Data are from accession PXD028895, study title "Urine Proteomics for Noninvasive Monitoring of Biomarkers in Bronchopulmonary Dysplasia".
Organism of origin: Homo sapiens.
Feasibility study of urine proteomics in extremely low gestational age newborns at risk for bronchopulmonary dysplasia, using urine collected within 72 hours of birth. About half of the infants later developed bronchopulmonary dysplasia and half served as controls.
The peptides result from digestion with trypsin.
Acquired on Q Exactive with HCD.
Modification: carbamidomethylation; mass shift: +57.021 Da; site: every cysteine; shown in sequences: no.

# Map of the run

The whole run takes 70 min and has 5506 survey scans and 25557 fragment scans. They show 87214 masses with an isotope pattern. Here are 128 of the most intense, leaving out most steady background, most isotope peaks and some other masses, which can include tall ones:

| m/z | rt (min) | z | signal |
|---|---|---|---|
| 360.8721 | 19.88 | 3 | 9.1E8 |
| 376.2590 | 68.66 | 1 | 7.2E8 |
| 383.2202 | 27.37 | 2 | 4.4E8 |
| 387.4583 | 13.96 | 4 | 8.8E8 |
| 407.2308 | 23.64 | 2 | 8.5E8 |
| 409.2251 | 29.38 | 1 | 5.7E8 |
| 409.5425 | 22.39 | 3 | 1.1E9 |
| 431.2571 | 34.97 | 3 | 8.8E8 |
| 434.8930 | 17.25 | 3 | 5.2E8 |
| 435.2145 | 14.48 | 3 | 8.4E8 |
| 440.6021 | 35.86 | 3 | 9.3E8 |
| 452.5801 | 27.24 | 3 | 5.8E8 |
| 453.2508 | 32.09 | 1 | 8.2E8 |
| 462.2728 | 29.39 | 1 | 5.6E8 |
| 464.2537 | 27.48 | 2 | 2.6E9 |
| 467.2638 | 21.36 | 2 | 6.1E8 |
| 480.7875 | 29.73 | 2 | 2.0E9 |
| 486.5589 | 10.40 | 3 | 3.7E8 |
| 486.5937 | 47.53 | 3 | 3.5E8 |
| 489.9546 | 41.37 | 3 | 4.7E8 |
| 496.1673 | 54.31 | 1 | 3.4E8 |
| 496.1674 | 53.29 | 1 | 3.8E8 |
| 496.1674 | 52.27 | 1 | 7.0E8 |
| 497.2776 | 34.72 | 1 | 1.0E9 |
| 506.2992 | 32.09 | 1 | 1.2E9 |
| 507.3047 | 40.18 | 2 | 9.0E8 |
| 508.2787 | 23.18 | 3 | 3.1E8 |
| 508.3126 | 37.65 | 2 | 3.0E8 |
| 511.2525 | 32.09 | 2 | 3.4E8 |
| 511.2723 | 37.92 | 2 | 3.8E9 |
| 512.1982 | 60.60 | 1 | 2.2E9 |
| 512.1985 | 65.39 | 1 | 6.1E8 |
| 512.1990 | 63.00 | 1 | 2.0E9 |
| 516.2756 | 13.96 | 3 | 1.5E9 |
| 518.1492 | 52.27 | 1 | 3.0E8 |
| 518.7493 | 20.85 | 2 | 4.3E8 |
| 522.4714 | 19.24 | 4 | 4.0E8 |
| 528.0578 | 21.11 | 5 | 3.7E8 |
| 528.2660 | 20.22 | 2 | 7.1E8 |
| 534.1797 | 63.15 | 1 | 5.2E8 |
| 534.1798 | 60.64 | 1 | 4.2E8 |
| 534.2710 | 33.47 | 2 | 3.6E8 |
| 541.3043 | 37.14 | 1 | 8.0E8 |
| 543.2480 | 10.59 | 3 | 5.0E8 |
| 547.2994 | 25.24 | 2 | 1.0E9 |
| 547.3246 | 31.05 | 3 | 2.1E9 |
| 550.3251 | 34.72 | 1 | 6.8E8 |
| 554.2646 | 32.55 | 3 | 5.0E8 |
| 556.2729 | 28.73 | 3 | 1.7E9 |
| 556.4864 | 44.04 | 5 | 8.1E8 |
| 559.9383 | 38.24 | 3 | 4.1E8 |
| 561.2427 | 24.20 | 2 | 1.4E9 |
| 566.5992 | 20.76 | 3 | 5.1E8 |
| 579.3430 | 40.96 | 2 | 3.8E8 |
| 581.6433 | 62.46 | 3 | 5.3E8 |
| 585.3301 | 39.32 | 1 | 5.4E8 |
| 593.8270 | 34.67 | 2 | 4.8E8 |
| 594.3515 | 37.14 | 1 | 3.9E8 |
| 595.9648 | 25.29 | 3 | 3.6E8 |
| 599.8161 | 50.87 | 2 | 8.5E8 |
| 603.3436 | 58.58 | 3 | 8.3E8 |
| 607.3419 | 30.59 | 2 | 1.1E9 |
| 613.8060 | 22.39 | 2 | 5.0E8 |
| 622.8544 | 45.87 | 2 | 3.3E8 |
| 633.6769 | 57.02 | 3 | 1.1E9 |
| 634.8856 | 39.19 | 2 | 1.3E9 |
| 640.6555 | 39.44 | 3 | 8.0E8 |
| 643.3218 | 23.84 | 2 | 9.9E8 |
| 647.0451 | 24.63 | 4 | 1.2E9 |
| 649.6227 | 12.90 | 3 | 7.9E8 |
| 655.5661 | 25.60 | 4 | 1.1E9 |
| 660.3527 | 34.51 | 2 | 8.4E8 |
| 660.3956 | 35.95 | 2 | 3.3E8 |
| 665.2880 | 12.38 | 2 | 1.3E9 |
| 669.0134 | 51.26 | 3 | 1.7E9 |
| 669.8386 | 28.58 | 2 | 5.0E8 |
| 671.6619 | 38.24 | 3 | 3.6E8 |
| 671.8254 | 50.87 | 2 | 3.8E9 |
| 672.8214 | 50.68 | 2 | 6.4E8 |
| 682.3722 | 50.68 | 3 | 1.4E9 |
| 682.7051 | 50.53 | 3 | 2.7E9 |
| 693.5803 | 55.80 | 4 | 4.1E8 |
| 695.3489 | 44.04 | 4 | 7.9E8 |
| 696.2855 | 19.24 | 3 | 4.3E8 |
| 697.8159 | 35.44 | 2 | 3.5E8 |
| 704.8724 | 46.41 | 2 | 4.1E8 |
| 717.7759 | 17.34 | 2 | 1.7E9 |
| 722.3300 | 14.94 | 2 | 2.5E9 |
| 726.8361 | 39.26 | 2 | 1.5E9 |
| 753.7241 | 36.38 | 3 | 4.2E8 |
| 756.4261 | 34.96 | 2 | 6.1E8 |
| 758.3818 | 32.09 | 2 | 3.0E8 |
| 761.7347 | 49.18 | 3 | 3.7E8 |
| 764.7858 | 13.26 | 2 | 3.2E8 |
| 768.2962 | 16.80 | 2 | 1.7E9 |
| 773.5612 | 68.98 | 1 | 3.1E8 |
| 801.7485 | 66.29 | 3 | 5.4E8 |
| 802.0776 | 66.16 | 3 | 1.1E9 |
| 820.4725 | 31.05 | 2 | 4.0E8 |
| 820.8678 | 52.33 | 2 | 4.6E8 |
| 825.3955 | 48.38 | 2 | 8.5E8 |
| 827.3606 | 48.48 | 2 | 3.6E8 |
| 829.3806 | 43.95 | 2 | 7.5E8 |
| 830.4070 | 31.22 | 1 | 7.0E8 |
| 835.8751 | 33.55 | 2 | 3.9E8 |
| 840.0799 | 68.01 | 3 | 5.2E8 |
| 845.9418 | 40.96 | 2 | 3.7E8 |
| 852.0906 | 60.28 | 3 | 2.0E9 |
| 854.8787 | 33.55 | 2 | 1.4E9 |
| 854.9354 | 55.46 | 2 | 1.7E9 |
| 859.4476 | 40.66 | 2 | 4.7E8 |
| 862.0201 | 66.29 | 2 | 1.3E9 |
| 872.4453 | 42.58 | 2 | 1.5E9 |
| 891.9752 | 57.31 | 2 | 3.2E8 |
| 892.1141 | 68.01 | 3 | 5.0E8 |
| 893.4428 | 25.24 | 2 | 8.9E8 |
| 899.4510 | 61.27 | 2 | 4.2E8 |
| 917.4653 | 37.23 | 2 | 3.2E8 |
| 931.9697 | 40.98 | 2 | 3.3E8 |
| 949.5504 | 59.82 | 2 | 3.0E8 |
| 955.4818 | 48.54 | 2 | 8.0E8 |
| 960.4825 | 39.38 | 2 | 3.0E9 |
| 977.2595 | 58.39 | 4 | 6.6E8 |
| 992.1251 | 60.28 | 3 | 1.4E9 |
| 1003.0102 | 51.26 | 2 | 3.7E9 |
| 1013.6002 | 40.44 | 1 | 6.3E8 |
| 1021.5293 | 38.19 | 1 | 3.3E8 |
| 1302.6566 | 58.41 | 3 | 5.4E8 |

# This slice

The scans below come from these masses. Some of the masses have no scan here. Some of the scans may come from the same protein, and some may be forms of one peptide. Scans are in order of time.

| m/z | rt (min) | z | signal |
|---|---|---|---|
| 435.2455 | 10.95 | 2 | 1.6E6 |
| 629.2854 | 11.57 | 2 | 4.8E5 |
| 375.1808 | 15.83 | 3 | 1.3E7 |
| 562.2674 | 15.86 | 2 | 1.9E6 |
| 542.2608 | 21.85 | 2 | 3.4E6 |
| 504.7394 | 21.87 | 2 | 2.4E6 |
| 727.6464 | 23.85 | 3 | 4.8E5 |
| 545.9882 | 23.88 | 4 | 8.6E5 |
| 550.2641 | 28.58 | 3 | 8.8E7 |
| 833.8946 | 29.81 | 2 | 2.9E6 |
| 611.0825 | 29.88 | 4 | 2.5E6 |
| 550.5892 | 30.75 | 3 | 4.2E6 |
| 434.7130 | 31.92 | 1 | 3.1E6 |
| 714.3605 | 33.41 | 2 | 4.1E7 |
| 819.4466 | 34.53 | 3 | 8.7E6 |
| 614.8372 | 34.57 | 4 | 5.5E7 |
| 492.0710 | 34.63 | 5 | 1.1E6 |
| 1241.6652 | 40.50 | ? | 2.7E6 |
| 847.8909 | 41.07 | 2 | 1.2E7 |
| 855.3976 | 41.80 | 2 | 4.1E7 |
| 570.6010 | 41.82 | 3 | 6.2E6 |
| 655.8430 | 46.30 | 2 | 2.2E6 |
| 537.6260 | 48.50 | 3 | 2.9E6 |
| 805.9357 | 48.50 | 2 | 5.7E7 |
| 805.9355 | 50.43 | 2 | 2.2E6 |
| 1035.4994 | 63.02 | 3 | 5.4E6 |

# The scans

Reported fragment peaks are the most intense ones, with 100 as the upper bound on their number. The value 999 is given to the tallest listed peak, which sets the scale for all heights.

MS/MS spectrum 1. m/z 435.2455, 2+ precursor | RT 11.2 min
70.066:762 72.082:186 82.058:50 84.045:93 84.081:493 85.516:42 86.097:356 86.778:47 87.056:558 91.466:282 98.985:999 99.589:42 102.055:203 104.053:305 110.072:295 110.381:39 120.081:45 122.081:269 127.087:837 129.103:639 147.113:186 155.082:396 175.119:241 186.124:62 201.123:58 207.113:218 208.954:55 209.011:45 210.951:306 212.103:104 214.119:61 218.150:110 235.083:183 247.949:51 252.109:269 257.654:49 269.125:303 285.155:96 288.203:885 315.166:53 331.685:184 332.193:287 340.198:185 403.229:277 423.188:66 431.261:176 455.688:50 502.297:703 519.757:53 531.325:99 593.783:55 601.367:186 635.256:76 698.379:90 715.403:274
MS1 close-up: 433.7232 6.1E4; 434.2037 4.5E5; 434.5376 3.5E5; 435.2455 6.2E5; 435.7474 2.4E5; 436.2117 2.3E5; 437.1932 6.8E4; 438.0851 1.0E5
Plausible peptides:
  GPNVAVNAK (0.99)
Source protein: Basement membrane-specific heparan sulfate proteoglycan core protein (HSPG2, P98160)
Identified fragments: 127.087: a2; 70.066: immonium P; 502.297: y5; 129.103: y1-H2O; 87.056: immonium N; 84.081: immonium K-NH3; 155.082: b2; 269.125: b3; 332.193: y3; 147.113: y1; 601.367: y6; 72.082: immonium V; 431.261: y4; 218.150: y2; 285.155: internal-NVA; 698.379: y7-NH3; 201.123: y2-NH3; 315.166: y3-NH3

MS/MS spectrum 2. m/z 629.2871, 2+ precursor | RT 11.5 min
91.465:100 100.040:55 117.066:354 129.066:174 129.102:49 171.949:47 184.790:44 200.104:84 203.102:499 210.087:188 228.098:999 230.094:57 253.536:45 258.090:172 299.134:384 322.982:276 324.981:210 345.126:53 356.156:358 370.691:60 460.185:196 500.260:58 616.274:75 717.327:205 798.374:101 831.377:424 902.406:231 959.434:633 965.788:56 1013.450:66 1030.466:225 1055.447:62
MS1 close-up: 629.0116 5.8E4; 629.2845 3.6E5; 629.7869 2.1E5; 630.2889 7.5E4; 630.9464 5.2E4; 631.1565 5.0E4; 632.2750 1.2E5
Plausible peptides:
  (+27.99)-AQAGANTRPCPS (0.90)
Source protein: Basement membrane-specific heparan sulfate proteoglycan core protein (HSPG2, P98160)
Identified fragments: 228.098: b2; 959.434: y9; 203.102: y2; 831.377: y7; 299.134: b3; 356.156: b4; 902.406: y8; 1030.466: y10; 717.327: y6; 460.185: y4; 210.087: b2-H2O; 129.066: internal-AG; 258.090: internal-PC; 798.374: b8; 200.104: a2; 1013.450: y10-NH3; 230.094: internal-PC-CO; 100.040: b1; 345.126: y3-H2O

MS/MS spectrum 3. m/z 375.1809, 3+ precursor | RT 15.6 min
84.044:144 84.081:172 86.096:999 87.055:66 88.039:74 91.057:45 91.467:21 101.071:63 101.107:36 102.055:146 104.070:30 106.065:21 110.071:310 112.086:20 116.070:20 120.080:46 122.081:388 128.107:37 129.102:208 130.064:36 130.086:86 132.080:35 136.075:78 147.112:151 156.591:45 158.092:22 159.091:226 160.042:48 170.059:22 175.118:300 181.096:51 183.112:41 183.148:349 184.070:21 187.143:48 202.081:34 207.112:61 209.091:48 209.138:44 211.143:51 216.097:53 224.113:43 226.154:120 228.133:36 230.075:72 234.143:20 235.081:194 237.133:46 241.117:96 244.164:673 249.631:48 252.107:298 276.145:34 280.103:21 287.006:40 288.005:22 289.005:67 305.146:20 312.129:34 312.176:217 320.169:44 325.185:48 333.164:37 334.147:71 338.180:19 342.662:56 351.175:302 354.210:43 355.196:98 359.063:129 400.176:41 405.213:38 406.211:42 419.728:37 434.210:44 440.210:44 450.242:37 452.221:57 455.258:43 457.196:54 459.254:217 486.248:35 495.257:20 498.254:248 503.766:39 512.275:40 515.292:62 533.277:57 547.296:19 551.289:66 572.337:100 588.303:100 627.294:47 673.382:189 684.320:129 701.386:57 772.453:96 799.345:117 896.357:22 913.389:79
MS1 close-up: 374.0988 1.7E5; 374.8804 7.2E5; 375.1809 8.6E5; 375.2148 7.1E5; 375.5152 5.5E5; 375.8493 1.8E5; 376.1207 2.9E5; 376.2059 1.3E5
Plausible peptides:
  PINDGEWHR (0.99)
Source protein: Basement membrane-specific heparan sulfate proteoglycan core protein (HSPG2, P98160)
Identified fragments: 86.096: immonium L/I; 183.148: a2; 110.071: immonium H; 175.118: y1; 498.254: y3; 159.091: immonium W; 312.176: y2; 102.055: immonium E; 84.044: immonium E-H2O; 684.320: y5; 799.345: y6; 241.117: y3-NH3++; 913.389: y7; 88.039: immonium D; 334.147: y5-NH3++; 87.055: immonium N; 342.662: y5++; 457.196: y7++; 211.143: b2; 249.631: y3++; 325.185: b3; 627.294: y4; 156.591: y2++; 440.210: b4; 400.176: y6++; 896.357: y7-NH3; 158.092: y1-NH3; 305.146: y4-H2O++; 112.086: immonium R-NH3

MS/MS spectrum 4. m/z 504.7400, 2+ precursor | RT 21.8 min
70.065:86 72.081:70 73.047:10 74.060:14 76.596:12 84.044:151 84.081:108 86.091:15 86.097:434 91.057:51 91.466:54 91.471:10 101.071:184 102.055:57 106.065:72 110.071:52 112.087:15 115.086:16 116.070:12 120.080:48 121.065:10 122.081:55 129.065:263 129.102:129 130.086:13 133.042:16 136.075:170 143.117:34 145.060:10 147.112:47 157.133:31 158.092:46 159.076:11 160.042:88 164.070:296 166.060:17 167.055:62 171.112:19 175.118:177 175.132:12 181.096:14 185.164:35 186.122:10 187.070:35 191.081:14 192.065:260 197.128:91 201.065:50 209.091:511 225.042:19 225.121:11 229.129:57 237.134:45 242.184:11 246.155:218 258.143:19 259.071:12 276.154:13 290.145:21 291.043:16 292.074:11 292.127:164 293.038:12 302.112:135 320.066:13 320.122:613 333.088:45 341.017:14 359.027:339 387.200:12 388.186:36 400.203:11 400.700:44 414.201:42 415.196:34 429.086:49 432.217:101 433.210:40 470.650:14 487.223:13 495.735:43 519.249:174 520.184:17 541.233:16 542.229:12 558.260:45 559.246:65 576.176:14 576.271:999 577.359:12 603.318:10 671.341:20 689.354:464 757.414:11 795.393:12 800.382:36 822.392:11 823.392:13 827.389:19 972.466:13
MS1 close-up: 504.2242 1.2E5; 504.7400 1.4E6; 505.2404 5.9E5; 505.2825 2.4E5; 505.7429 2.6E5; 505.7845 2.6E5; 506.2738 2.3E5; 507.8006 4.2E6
Plausible peptides:
  (+27.99)-YQLGSGEAR (0.85)
Source protein: Basement membrane-specific heparan sulfate proteoglycan core protein (HSPG2, P98160)
Identified fragments: 576.271: y6; 320.122: b2; 689.354: y7; 86.097: immonium L/I; 164.070: a1; 192.065: b1; 246.155: y2; 101.071: immonium Q; 175.118: y1; 519.249: y5; 136.075: immonium Y; 292.127: a2; 84.044: immonium E-H2O; 302.112: b2-H2O; 432.217: y4; 559.246: b5-H2O; 102.055: immonium E; 229.129: y2-NH3; 158.092: y1-NH3; 558.260: y6-H2O; 400.700: y8-NH3++; 495.735: precursor-H2O++; 433.210: b3; 800.382: y8-NH3; 187.070: internal-GE; 415.196: b3-H2O; 143.117: internal-LG-CO; 671.341: y7-H2O; 171.112: internal-LG; 258.143: internal-LGS; 112.087: immonium R-NH3; 400.203: y8-H2O++; 159.076: internal-GE-CO; 145.060: internal-GS

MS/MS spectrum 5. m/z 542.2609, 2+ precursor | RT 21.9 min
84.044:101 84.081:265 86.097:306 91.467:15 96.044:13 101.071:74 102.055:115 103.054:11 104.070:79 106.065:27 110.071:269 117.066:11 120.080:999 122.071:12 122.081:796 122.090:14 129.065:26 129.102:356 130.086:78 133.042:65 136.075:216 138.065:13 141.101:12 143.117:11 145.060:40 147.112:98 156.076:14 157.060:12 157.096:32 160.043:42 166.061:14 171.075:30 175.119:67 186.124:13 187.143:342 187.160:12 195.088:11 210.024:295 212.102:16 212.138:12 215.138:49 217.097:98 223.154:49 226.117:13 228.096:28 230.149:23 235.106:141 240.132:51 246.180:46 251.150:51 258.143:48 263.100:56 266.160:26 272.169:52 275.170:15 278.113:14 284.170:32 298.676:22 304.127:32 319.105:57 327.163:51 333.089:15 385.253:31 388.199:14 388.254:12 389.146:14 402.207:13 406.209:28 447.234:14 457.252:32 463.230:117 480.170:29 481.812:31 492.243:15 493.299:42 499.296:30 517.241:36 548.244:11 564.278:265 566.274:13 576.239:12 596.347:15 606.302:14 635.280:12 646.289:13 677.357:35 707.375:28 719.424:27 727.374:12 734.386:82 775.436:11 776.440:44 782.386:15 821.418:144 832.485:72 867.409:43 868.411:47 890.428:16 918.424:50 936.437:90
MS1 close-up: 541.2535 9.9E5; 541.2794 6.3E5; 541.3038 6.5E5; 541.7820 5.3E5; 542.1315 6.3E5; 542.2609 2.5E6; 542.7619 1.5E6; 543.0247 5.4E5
Plausible peptides:
  FS(+27.99)SGITGCVK (0.60)
  FSS(+27.99)GITGCVK (0.15)
  (+27.99)-FSSGITGCVK (0.10)
Positional isomers that this scan does not fully resolve.
Source protein: Basement membrane-specific heparan sulfate proteoglycan core protein (HSPG2, P98160)
Identified fragments, assuming the first: 120.080: immonium F; 129.102: y1-H2O; 86.097: immonium L/I; 84.081: immonium K-NH3; 564.278: y5; 821.418: y8; 235.106: a2; 463.230: y4; 147.112: y1; 936.437: y9; 734.386: y7; 130.086: y1-NH3; 133.042: immonium C(cam); 319.105: internal-TGC; 263.100: b2; 240.132: internal-SGI-H2O; 918.424: y9-H2O; 258.143: internal-SGI; 246.180: y2; 677.357: y6; 406.209: y3; 388.199: y3-H2O; 389.146: b4-H2O; 402.207: y8-H2O++

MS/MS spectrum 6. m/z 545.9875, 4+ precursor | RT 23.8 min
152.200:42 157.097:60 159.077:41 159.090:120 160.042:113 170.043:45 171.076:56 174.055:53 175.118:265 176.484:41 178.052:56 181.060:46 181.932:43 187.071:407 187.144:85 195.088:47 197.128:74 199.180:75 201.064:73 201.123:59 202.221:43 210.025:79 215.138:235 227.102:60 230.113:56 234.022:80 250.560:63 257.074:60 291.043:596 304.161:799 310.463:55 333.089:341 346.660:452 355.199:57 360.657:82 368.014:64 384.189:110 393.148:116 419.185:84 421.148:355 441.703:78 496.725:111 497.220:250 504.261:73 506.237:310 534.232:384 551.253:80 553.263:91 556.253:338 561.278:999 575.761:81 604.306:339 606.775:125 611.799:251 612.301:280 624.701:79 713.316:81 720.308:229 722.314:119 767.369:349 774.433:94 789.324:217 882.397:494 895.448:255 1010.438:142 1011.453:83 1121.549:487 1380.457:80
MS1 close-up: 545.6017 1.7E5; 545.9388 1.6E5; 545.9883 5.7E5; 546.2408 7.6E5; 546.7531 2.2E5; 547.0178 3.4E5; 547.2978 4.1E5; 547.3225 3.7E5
Plausible peptides:
  EDGHLWCATTQDYGKDER (0.99)
Source protein: C-type mannose receptor 2 (MRC2, Q9UBG0)
Identified fragments: 304.161: y2; 882.397: y7; 534.232: b5-H2O; 421.148: b4-H2O; 767.369: y6; 604.306: y5; 556.253: y9++; 175.118: y1; 497.220: y8-NH3++; 720.308: b6-H2O; 789.324: b13++; 1010.438: y8; 606.775: y10++; 159.090: immonium W; 722.314: y12++; 496.725: y8-H2O++; 384.189: y6++; 419.185: y3; 360.657: b6-H2O++; 713.316: y12-H2O++; 441.703: y7++; 230.113: internal-TQ; 195.088: internal-GH

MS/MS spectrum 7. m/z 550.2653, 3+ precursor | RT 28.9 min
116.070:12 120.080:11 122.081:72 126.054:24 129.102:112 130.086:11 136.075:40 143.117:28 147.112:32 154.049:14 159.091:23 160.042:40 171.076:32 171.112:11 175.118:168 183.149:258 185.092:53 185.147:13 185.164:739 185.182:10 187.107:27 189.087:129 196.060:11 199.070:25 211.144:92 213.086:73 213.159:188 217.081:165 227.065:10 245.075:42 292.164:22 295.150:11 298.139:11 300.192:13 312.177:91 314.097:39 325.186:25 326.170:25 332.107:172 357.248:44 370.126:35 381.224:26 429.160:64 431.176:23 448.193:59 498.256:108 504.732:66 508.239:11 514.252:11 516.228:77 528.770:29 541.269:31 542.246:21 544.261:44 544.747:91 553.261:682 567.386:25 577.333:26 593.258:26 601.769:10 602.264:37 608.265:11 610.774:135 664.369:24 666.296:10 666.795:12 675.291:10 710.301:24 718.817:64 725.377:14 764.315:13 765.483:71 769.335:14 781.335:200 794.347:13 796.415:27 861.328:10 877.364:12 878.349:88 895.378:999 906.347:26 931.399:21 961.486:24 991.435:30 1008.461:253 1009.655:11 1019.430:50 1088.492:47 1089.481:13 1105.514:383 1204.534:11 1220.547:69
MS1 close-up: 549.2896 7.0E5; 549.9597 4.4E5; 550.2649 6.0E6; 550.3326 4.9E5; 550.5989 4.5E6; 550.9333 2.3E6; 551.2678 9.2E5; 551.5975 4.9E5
Compared with scan 3, the neutral mass is about 525.25 Da heavier. Recurring here: that scan's y1, y2 and y3.
Plausible peptides:
  LVSEDPIND(-18.01)GEWHR (0.55)
  LVSEDPINDGE(-18.01)WHR (0.30)
Positional isomers that this scan does not fully resolve.
Source protein: Basement membrane-specific heparan sulfate proteoglycan core protein (HSPG2, P98160)
Identified fragments, assuming the first: 895.378: y7; 185.164: a2; 553.261: y9++; 1105.514: y9; 183.149: internal-PI-CO; 1008.461: y8; 781.335: y6; 213.159: b2; 332.107: internal-SED; 175.118: y1; 217.081: internal-SE; 610.774: y10++; 189.087: internal-SE-CO; 498.256: y3; 211.144: internal-PI; 544.747: y9-NH3++; 312.177: y2; 878.349: y7-NH3; 213.086: internal-DP; 1220.547: y10; 504.732: y8++; 429.160: internal-SEDP; 718.817: y12++; 448.193: y7++; 185.092: internal-DP-CO; 1088.492: y9-NH3; 544.261: b5; 245.075: internal-ED; 314.097: internal-SED-H2O; 602.264: y10-NH3++; 991.435: y8-NH3; 187.107: internal-VS; 325.186: internal-PIN; 326.170: internal-DPI; 199.070: internal-SE-H2O; 710.301: y12-NH3++; 431.176: internal-VSED; 159.091: immonium W; 300.192: b3; 764.315: y6-NH3; 877.364: y7-H2O; 666.795: y11-H2O++ iso1; 608.265: internal-PIND(-18.01)GE; 295.150: y2-NH3; 666.296: y11-H2O++; 601.769: y10-H2O++; 675.291: y11++; 227.065: internal-ED-H2O

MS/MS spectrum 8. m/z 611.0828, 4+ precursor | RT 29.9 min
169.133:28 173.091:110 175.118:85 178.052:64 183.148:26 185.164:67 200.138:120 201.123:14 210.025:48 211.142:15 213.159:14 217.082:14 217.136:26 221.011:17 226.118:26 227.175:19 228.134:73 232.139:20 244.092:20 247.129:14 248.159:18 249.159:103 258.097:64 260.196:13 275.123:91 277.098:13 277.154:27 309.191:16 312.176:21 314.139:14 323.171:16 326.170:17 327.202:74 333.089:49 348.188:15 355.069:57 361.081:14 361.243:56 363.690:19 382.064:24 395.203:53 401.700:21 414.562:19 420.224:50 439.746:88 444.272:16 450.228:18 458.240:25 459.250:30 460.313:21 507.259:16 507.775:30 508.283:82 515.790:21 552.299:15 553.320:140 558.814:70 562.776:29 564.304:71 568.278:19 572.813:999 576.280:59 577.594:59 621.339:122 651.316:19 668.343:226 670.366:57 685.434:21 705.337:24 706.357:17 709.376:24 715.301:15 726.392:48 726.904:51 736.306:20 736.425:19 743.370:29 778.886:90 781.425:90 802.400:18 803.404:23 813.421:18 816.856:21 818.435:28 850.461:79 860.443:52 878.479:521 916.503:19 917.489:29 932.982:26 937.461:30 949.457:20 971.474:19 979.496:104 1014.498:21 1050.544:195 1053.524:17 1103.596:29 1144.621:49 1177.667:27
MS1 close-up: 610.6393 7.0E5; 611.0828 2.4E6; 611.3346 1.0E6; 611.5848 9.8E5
Plausible peptides:
  NLVLHS(+27.99)ARPGAPPPQPLDLQHR (0.80)
Source protein: Basement membrane-specific heparan sulfate proteoglycan core protein (HSPG2, P98160), if the peptide is right
Identified fragments: 572.813: b11++; 878.479: y7; 668.343: y5; 553.320: y4; 621.339: b12++; 200.138: a2; 781.425: y6; 439.746: y7++; 175.118: y1; 508.283: y14+++; 327.202: b3; 228.134: b2; 564.304: b11-NH3++; 185.164: internal-LV-CO; 420.224: internal-PPPQ; 1144.621: b11; 1103.596: y9; 226.118: internal-PQ; 183.148: internal-PL-CO; 932.982: y17++; 709.376: b14-H2O++; 312.176: y2; 414.562: b12+++; 651.316: y5-NH3; 326.170: internal-PLD; 323.171: internal-PPQ; 309.191: b3-H2O; 552.299: y9++; 211.142: internal-PL; 213.159: internal-LV

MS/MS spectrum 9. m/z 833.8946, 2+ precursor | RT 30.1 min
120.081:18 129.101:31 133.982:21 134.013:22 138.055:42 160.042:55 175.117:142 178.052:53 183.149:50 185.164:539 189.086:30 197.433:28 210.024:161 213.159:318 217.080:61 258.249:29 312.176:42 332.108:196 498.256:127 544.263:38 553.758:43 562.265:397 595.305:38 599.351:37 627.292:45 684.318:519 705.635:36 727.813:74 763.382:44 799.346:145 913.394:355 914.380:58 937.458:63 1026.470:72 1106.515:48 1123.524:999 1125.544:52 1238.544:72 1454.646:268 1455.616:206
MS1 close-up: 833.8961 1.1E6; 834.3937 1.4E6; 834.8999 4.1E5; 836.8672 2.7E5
Relative to scan 3, this peptide measures about 543.25 Da heavier. The peaks in common include that scan's y1, y2, y3, y4, y5, y6 and y7.
Plausible peptides:
  LVSEDPINDGEWHR (0.99)
Source protein: Basement membrane-specific heparan sulfate proteoglycan core protein (HSPG2, P98160)
Identified fragments: 1123.524: y9; 185.164: a2; 684.318: y5; 562.265: y9++; 913.394: y7; 213.159: b2; 1454.646: y12; 332.108: internal-SED; 799.346: y6; 175.117: y1; 498.256: y3; 727.813: y12++; 1238.544: y10; 1026.470: y8; 217.080: internal-SE; 1106.515: y9-NH3; 627.292: y4; 553.758: y9-NH3++; 312.176: y2; 544.263: b5; 189.086: internal-SE-CO

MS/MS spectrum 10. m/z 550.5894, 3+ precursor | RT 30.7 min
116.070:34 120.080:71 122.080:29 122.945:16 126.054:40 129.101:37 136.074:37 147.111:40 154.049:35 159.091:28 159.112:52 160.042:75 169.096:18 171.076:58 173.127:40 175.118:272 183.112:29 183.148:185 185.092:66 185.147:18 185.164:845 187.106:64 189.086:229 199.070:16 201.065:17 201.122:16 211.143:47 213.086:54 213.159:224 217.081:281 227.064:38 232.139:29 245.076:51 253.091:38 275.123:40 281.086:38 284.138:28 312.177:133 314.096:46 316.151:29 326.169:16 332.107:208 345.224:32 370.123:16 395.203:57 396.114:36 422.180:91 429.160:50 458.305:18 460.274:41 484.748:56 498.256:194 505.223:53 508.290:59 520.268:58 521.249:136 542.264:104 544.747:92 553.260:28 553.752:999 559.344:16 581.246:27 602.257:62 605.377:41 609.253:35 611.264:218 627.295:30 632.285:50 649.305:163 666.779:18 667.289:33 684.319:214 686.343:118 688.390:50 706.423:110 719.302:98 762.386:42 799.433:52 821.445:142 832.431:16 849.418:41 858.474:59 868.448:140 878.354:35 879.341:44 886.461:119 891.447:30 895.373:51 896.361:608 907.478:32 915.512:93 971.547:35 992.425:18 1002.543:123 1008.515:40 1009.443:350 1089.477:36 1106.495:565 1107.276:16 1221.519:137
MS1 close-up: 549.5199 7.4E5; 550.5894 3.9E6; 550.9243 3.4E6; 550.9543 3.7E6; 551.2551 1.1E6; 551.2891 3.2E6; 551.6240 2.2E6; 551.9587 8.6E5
Compared with scan 9, the neutral mass is about 17.03 Da lighter. The peaks in common include scan 9's b2, y1, y2, y3, y4 and y5. Shifted by that mass, divided by the ion's charge: that scan's y7 to 896.361, y8 to 1009.443, y9 to 1106.495, y9++ to 553.752, y10 to 1221.519.
Plausible peptides:
  LVSEDPIN(-17.03)DGEWHR (0.75)
Source protein: Basement membrane-specific heparan sulfate proteoglycan core protein (HSPG2, P98160), if the peptide is right
Identified fragments: 553.752: y9++; 185.164: a2; 896.361: y7; 1106.495: y9; 1009.443: y8; 217.081: internal-SE; 175.118: y1; 189.086: internal-SE-CO; 213.159: b2; 611.264: y10++; 684.319: y5; 332.107: internal-SED; 498.256: y3; 183.148: internal-PI-CO; 1221.519: y10; 312.177: y2; 719.302: y12++; 544.747: y9-H2O++; 185.092: internal-DP-CO; 187.106: internal-VS; 602.257: y10-H2O++; 213.086: internal-DP; 505.223: y8++; 159.112: internal-VS-CO; 245.076: internal-ED; 429.160: internal-SEDP; 211.143: internal-PI; 314.096: internal-SED-H2O; 879.341: y7-NH3; 227.064: internal-ED-H2O; 1089.477: y9-NH3; 609.253: internal-PIN(-17.03)DGE; 878.354: y7-H2O; 667.289: y5-NH3; 627.295: y4; 316.151: internal-VSE; 159.091: immonium W; 992.425: y8-NH3; 169.096: internal-VS-H2O; 666.779: y11-H2O++; 199.070: internal-SE-H2O; 326.169: internal-DPI

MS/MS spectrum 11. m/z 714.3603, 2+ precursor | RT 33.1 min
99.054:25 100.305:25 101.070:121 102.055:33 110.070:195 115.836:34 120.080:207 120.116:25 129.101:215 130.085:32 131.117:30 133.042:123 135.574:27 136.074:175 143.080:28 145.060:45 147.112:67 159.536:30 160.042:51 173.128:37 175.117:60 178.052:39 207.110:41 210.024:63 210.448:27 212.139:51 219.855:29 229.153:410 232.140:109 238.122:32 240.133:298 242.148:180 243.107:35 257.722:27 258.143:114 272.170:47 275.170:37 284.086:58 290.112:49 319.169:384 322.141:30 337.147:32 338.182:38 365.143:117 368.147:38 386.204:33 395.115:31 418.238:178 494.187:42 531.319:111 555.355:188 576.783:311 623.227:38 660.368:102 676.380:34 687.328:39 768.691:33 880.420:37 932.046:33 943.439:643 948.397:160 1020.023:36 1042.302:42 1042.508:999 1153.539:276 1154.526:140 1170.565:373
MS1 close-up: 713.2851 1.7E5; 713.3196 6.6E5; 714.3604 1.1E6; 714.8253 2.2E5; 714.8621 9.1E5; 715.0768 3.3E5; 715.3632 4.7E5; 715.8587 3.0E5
Plausible peptides:
  GSIQVD(-18.01)GEELVSGR (0.75)
  GSIQVDGE(-18.01)ELVSGR (0.15)
Positional isomers that this scan does not fully resolve.
Source protein: Basement membrane-specific heparan sulfate proteoglycan core protein (HSPG2, P98160)
Identified fragments, assuming the first: 1042.508: y10; 943.439: y9; 319.169: y3; 1170.565: y11; 576.783: y11-H2O++; 240.133: b3-H2O; 1153.539: y11-NH3; 242.148: internal-IQ; 418.238: y4; 101.070: immonium Q; 258.143: b3; 531.319: y5; 232.140: y2; 660.368: y6; 175.117: y1; 284.086: internal-D(-18.01)GE; 145.060: b2; 386.204: b4; 102.055: immonium E

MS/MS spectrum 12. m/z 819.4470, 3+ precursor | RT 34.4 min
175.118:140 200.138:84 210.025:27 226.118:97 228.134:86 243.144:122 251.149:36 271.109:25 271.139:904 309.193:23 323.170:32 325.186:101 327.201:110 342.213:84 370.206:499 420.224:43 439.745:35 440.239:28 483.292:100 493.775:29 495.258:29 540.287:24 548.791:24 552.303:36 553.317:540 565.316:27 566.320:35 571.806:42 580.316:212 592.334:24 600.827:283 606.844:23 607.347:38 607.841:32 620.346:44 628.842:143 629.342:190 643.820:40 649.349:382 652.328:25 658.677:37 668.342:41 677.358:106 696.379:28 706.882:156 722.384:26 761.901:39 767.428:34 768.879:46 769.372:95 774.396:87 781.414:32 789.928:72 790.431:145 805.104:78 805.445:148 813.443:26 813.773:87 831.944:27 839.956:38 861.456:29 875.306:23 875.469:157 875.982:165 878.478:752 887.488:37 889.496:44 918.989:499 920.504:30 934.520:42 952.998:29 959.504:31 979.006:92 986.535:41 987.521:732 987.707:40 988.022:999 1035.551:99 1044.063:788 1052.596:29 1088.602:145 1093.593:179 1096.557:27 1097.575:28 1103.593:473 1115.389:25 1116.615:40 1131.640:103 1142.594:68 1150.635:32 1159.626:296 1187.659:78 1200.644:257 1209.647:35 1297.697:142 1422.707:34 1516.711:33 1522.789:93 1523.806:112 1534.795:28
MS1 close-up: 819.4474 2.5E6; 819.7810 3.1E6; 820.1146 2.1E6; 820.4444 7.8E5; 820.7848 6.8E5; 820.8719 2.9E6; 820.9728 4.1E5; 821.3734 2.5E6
Plausible peptides:
  (+43.01)-NLVLHSARPGAPPPQPLDLQHR (0.85)
Source protein: Basement membrane-specific heparan sulfate proteoglycan core protein (HSPG2, P98160)
Identified fragments: 988.022: y18++ iso1; 271.139: b2; 1044.063: y19++; 878.478: y7; 987.521: y18++; 553.317: y4; 918.989: y17++; 370.206: b3; 1103.593: y9; 649.349: y11++; 1159.626: b11; 600.827: y10++; 1200.644: y10; 580.316: b11++; 629.342: b12++ iso1; 1093.593: y20++; 875.469: y16++; 1088.602: b10; 628.842: b12++; 1297.697: y11; 175.118: y1; 243.144: a2; 1131.640: a11; 483.292: b4; 1035.551: y19-NH3++; 226.118: internal-PQ; 1522.789: y14; 979.006: y18-NH3++; 813.773: precursor-NH3+++; 342.213: a3; 789.928: b15++; 1142.594: b11-NH3; 620.346: b5; 420.224: internal-PPPQ; 571.806: b11-NH3++; 934.520: b8; 668.342: y5; 761.901: y14++; 839.956: y15++; 552.303: y9++; 251.149: internal-LH; 439.745: y7++; 781.414: b15-NH3++; 323.170: internal-PPQ; 495.258: y8-NH3++; 861.456: y7-NH3; 440.239: y3; 696.379: y19+++; 813.443: precursor-H2O+++

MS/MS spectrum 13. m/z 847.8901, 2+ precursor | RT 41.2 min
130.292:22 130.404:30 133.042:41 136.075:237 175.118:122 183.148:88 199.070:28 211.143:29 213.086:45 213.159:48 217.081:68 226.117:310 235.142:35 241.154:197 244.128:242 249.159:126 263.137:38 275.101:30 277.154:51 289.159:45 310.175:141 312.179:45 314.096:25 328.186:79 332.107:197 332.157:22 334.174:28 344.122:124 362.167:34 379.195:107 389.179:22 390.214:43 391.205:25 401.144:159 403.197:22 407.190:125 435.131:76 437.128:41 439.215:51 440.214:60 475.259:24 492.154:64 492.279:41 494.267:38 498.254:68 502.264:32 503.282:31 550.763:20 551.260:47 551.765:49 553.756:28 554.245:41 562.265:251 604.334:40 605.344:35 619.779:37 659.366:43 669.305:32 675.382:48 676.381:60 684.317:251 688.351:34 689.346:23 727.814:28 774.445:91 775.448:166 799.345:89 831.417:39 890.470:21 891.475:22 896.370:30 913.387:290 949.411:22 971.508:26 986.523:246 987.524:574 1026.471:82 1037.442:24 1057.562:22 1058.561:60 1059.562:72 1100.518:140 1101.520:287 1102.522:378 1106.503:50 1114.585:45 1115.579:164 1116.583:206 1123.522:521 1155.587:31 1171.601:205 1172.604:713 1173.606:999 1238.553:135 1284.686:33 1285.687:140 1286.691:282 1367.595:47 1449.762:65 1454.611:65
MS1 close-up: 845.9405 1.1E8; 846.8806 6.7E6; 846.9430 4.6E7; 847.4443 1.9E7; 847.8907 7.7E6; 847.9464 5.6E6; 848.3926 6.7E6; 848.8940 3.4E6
Against scan 9, the neutral mass is about 27.99 Da heavier. Shared peaks include that scan's y5, y6, y7, y8, y9, y9++, y10 and y12++. Moved by the same mass: that scan's b2 to 241.154.
Plausible peptides:
  (+27.99)-LVSEDPINDGEWHR (0.80)
Source protein: Basement membrane-specific heparan sulfate proteoglycan core protein (HSPG2, P98160), if the peptide is right
Identified fragments: 1123.522: y9; 913.387: y7; 562.265: y9++; 684.317: y5; 332.107: internal-SED; 241.154: b2; 310.175: b3-H2O; 1238.553: y10; 175.118: y1; 799.345: y6; 1026.471: y8; 328.186: b3; 498.254: y3; 1454.611: y12; 440.214: internal-DPIN; 439.215: b4-H2O; 1106.503: y9-NH3; 213.159: a2; 1367.595: y11; 312.179: y2; 554.245: b5-H2O; 619.779: y10++; 669.305: b6; 727.814: y12++; 553.756: y9-NH3++; 314.096: internal-SED-H2O

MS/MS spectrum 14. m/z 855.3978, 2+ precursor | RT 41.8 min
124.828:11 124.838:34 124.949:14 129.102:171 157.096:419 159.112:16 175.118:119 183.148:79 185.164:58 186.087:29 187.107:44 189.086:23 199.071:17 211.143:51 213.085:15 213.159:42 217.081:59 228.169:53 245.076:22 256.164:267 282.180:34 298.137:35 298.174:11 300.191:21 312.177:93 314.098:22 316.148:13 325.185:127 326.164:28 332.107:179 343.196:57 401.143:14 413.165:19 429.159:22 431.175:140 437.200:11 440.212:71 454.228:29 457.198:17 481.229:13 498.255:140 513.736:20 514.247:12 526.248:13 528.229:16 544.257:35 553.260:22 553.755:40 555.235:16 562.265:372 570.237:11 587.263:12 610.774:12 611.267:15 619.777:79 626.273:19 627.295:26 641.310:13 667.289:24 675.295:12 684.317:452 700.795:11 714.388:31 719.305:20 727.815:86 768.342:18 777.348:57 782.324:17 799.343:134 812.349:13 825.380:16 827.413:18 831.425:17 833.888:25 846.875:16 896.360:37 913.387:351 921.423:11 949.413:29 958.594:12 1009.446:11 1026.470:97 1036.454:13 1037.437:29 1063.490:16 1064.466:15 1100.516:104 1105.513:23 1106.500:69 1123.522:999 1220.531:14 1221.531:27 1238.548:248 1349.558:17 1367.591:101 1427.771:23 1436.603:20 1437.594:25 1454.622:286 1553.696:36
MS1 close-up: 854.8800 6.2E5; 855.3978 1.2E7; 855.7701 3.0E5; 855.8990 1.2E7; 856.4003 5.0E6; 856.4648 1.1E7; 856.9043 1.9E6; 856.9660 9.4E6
Relative to scan 9, the neutral mass is about 43.01 Da heavier. Recurring here: that scan's y4, y6, y7, y9, y9++, y10, y12 and y12++. Moved by the same mass: scan 9's b2 to 256.164, b5 to 587.263.
Plausible peptides:
  (+43.01)-LVSEDPINDGEWHR (0.85)
Source protein: Basement membrane-specific heparan sulfate proteoglycan core protein (HSPG2, P98160)
Identified fragments: 1123.522: y9; 684.317: b6; 157.096: b1; 562.265: y9++; 913.387: y7; 1454.622: y12; 256.164: b2; 1238.548: y10; 332.107: internal-SED; 129.102: a1; 498.255: y3; 431.175: internal-VSED; 799.343: y6; 325.185: b3-H2O; 175.118: y1; 1367.591: y11; 1026.470: b9; 312.177: y2; 727.815: y12++; 183.148: internal-PI-CO; 619.777: y10++; 440.212: internal-DPIN; 1106.500: y9-NH3; 217.081: internal-SE; 777.348: y13++; 343.196: b3; 228.169: a2; 211.143: internal-PI; 187.107: internal-VS; 553.755: y9-NH3++; 896.360: y7-NH3; 1553.696: y13; 298.137: internal-VSE-H2O; 454.228: b4-H2O; 1221.531: y10-NH3; 627.295: y4; 1437.594: y12-NH3; 667.289: y5-NH3; 1105.513: y9-H2O; 189.086: internal-SE-CO; 429.159: internal-SEDP; 553.260: y9-H2O++; 245.076: internal-ED; 314.098: internal-SED-H2O; 513.736: y8++; 1436.603: y12-H2O; 719.305: y12-NH3++; 626.273: internal-PINDGE; 768.342: b13++; 457.198: y7++; 199.071: internal-SE-H2O; 782.324: y6-NH3; 846.875: precursor-NH3++; 159.112: internal-VS-CO; 213.085: internal-DP; 611.267: y10-NH3++; 1220.531: y10-H2O; 481.229: y3-NH3; 316.148: internal-VSE; 610.774: y10-H2O++; 675.295: y11-H2O++; 587.263: b5; 1009.446: b9-NH3

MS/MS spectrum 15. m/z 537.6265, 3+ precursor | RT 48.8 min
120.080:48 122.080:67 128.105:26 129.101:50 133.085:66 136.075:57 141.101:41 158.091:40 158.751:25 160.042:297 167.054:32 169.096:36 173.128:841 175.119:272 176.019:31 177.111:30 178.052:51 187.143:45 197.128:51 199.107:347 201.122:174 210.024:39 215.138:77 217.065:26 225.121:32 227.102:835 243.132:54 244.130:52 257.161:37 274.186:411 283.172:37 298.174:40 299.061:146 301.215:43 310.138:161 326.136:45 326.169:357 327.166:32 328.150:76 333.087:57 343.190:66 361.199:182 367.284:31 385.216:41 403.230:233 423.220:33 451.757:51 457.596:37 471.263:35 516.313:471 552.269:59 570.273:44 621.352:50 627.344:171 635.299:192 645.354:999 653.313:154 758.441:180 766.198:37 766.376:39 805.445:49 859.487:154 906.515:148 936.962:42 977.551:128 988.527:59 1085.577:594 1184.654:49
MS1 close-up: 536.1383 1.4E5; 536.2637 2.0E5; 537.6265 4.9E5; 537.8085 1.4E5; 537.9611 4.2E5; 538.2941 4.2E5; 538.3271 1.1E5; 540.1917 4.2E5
Plausible peptides:
  SLPEVPETIELEVR (0.99)
Source protein: Basement membrane-specific heparan sulfate proteoglycan core protein (HSPG2, P98160)
Identified fragments: 645.354: y5; 173.128: a2; 227.102: internal-PE; 1085.577: y9; 516.313: y4; 274.186: y2; 326.169: internal-PEV; 199.107: internal-PE-CO; 175.119: y1; 403.230: y3; 758.441: y6; 201.122: b2; 627.344: y5-H2O; 310.138: internal-PET-H2O; 653.313: internal-PEVPET; 859.487: y7; 215.138: internal-TI; 328.150: internal-PET; 988.527: y8; 552.269: internal-PEVPE; 243.132: internal-IE; 197.128: internal-VP; 1184.654: y10; 187.143: internal-TI-CO; 570.273: internal-PETIE; 385.216: y3-H2O; 158.091: y1-NH3; 298.174: b3; 257.161: y2-NH3; 423.220: internal-PEVP; 225.121: internal-IE-H2O

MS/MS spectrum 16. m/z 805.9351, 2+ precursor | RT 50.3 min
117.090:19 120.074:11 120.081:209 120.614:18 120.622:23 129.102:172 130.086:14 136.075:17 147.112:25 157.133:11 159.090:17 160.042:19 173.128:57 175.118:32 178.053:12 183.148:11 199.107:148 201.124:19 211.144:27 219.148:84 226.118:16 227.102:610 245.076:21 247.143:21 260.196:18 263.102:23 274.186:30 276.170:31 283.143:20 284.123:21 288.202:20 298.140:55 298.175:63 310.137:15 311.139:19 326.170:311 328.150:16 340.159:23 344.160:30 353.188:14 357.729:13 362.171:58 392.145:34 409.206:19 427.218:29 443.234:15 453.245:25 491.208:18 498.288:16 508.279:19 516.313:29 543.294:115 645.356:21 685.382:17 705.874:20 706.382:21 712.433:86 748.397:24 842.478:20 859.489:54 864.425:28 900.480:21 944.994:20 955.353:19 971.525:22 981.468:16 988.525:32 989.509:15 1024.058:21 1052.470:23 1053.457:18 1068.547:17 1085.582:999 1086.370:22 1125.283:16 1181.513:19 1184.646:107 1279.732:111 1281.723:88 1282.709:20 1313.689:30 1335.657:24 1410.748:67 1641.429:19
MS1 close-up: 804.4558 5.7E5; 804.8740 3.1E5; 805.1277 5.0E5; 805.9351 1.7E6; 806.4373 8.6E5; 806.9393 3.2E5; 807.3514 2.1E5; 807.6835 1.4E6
Same neutral mass as scan 15, at another charge, but 2 min later. Shared peaks include that scan's y1, y2, y4, y5, y7, y8, y9 and y10.
Plausible peptides:
  SLPEVPETIELEVR (0.99)
Source protein: Basement membrane-specific heparan sulfate proteoglycan core protein (HSPG2, P98160)
Identified fragments: 1085.582: y9; 326.170: internal-PEV; 543.294: y9++; 1184.646: y10; 1410.748: y12; 298.175: b3; 173.128: a2; 859.489: y7; 988.525: y8; 175.118: y1; 1313.689: y11; 274.186: y2; 516.313: y4; 427.218: b4; 706.382: y12++ iso1; 645.356: y5; 705.874: y12++; 508.279: b5-H2O; 409.206: b4-H2O; 201.124: b2; 1068.547: y9-NH3; 328.150: internal-PET; 310.137: internal-PET-H2O

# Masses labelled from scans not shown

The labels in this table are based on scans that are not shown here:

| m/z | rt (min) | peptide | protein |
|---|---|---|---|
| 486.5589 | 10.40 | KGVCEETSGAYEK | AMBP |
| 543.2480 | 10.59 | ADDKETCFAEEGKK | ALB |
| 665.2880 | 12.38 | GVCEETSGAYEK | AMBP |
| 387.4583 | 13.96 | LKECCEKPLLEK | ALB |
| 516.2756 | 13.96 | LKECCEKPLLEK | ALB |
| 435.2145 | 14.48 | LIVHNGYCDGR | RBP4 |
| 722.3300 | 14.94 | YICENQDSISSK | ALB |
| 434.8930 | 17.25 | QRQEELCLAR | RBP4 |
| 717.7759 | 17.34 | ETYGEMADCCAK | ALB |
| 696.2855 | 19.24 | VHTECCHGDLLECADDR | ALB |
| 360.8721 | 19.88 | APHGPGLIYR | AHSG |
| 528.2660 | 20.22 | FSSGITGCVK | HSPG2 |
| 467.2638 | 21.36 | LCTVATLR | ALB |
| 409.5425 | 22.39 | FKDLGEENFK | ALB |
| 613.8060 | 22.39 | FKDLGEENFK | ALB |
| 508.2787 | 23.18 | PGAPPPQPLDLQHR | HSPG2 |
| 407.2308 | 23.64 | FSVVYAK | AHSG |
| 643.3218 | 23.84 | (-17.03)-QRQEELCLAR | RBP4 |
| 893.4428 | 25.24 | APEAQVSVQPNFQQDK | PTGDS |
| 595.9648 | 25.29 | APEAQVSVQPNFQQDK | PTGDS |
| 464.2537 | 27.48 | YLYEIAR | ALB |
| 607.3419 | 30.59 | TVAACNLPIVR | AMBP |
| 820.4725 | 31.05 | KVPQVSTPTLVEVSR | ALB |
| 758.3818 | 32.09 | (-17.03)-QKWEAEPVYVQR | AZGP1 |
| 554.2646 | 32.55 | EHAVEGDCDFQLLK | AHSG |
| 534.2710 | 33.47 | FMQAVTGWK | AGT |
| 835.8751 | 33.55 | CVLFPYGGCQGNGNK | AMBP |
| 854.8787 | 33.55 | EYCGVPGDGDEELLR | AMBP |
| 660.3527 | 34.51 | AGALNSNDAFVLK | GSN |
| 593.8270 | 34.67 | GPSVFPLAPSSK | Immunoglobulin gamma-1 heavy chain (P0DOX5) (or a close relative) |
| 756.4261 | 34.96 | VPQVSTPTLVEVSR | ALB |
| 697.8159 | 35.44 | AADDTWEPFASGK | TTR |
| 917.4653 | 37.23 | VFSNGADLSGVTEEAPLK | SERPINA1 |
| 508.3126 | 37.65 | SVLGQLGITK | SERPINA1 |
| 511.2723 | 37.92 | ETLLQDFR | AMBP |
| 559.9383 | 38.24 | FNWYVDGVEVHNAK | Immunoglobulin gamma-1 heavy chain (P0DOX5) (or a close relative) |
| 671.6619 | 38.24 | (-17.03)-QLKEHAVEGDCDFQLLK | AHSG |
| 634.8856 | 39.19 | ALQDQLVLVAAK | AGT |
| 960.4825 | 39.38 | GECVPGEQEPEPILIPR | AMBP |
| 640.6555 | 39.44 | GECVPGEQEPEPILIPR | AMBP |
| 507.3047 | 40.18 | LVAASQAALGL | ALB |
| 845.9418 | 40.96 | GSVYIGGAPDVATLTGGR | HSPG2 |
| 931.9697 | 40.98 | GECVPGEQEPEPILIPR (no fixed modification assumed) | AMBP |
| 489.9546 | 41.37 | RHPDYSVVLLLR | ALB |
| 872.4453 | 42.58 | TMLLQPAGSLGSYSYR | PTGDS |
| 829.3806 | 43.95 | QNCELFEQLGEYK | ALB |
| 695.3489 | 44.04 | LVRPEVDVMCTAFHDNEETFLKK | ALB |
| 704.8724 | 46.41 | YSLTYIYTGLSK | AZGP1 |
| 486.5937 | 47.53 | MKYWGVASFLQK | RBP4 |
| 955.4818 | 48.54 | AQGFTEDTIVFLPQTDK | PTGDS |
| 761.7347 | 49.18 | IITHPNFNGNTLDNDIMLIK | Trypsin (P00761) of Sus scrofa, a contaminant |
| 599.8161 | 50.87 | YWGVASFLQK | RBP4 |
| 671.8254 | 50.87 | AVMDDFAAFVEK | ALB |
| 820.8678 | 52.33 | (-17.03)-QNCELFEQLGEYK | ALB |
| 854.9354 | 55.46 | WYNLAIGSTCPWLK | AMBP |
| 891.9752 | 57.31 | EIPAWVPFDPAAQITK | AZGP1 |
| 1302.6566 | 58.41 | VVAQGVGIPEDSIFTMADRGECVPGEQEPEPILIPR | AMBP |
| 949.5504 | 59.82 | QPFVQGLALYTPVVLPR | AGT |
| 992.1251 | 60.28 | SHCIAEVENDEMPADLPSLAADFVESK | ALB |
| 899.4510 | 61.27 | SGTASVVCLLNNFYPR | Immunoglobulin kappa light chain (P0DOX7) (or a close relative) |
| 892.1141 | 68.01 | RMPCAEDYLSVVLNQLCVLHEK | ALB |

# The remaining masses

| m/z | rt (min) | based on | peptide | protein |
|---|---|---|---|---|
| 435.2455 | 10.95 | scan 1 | GPNVAVNAK | HSPG2 |
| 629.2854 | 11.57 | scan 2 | (+27.99)-AQAGANTRPCPS | HSPG2 |
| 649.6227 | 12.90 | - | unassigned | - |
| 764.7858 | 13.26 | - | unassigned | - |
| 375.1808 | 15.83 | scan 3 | PINDGEWHR | HSPG2 |
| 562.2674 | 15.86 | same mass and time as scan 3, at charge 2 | PINDGEWHR | HSPG2 |
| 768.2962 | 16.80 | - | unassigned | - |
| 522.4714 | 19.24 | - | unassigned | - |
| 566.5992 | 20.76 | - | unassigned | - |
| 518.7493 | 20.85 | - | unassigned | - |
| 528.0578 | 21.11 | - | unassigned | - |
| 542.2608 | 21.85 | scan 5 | FS(+27.99)SGITGCVK (site uncertain) | HSPG2 |
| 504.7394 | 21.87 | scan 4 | (+27.99)-YQLGSGEAR | HSPG2 |
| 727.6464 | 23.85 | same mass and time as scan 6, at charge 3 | EDGHLWCATTQDYGKDER | MRC2 |
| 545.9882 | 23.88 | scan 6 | EDGHLWCATTQDYGKDER | MRC2 |
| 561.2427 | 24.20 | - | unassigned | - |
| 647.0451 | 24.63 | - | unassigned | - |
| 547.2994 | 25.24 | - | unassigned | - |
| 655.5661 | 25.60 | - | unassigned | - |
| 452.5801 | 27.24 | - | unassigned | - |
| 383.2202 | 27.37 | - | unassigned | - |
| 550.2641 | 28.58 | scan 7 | LVSEDPIND(-18.01)GEWHR (site uncertain) | HSPG2 |
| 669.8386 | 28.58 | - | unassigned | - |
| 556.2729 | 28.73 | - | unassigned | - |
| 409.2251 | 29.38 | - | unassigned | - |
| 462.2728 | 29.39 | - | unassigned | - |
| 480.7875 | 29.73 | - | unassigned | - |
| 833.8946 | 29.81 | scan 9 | LVSEDPINDGEWHR | HSPG2 |
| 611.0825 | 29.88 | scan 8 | NLVLHS(+27.99)ARPGAPPPQPLDLQHR (uncertain) | HSPG2, if the peptide is right |
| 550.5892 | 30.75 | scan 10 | LVSEDPIN(-17.03)DGEWHR (uncertain) | HSPG2, if the peptide is right |
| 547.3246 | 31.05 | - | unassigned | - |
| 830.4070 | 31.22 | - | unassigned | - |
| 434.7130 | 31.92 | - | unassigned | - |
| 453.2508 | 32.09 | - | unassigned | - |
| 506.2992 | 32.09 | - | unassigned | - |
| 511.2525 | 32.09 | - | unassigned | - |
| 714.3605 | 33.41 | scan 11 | GSIQVD(-18.01)GEELVSGR (site uncertain) | HSPG2 |
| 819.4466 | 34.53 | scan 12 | (+43.01)-NLVLHSARPGAPPPQPLDLQHR | HSPG2 |
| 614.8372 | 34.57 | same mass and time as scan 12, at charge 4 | (+43.01)-NLVLHSARPGAPPPQPLDLQHR | HSPG2 |
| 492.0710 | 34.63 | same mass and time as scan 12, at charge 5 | (+43.01)-NLVLHSARPGAPPPQPLDLQHR | HSPG2 |
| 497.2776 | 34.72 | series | probably a PEG-type polymer or detergent, in a series 44.026 Da apart in neutral mass | - |
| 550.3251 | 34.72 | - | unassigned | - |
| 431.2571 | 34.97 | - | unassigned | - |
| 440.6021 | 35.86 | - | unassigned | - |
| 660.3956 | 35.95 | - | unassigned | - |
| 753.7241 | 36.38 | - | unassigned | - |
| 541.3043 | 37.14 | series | probably a PEG-type polymer or detergent, in a series 44.026 Da apart in neutral mass | - |
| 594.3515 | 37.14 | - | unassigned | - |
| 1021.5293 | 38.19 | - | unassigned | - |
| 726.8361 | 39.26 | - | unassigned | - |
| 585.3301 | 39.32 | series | probably a PEG-type polymer or detergent, in a series 44.026 Da apart in neutral mass | - |
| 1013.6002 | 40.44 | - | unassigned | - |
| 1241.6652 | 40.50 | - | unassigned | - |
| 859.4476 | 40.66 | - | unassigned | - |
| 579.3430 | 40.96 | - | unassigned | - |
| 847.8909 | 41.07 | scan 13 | (+27.99)-LVSEDPINDGEWHR (uncertain) | HSPG2, if the peptide is right |
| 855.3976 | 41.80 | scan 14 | (+43.01)-LVSEDPINDGEWHR | HSPG2 |
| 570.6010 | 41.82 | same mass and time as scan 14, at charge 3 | (+43.01)-LVSEDPINDGEWHR | HSPG2 |
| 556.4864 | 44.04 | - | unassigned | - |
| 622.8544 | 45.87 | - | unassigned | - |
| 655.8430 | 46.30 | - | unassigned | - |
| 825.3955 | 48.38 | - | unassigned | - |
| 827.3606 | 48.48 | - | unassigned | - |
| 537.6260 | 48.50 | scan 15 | SLPEVPETIELEVR | HSPG2 |
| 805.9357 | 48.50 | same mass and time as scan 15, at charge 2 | SLPEVPETIELEVR | HSPG2 |
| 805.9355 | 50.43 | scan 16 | SLPEVPETIELEVR | HSPG2 |
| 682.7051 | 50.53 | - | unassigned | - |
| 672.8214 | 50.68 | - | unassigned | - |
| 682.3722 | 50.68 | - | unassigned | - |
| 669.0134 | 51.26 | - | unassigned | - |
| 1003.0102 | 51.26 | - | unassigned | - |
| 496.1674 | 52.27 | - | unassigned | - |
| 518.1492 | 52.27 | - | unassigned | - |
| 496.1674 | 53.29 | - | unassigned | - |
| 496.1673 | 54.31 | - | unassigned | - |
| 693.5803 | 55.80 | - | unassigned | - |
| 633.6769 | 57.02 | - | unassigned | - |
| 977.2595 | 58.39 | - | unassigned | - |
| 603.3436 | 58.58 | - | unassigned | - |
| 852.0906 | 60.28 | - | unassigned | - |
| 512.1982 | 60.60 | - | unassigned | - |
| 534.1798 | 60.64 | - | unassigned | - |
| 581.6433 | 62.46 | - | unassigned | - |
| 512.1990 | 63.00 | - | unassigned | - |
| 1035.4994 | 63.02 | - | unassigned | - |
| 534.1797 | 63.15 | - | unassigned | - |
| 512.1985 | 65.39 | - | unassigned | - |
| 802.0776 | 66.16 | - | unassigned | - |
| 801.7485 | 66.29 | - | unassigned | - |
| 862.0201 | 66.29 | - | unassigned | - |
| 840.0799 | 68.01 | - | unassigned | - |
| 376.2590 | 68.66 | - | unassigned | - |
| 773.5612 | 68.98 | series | probably a PEG-type polymer or detergent, in a series 44.026 Da apart in neutral mass | - |

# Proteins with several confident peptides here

- Scans 1, 2, 3, 4, 5, 7, 9, 11, 12, 14, 15 and 16: 9 peptides of Basement membrane-specific heparan sulfate proteoglycan core protein (HSPG2, P98160). These scans cover residues 4222-4235, 4273-4295, 4305-4318, 4321-4329 and 4348-4391 of its 4391 residues. Scans 8, 10 and 13 may belong here too.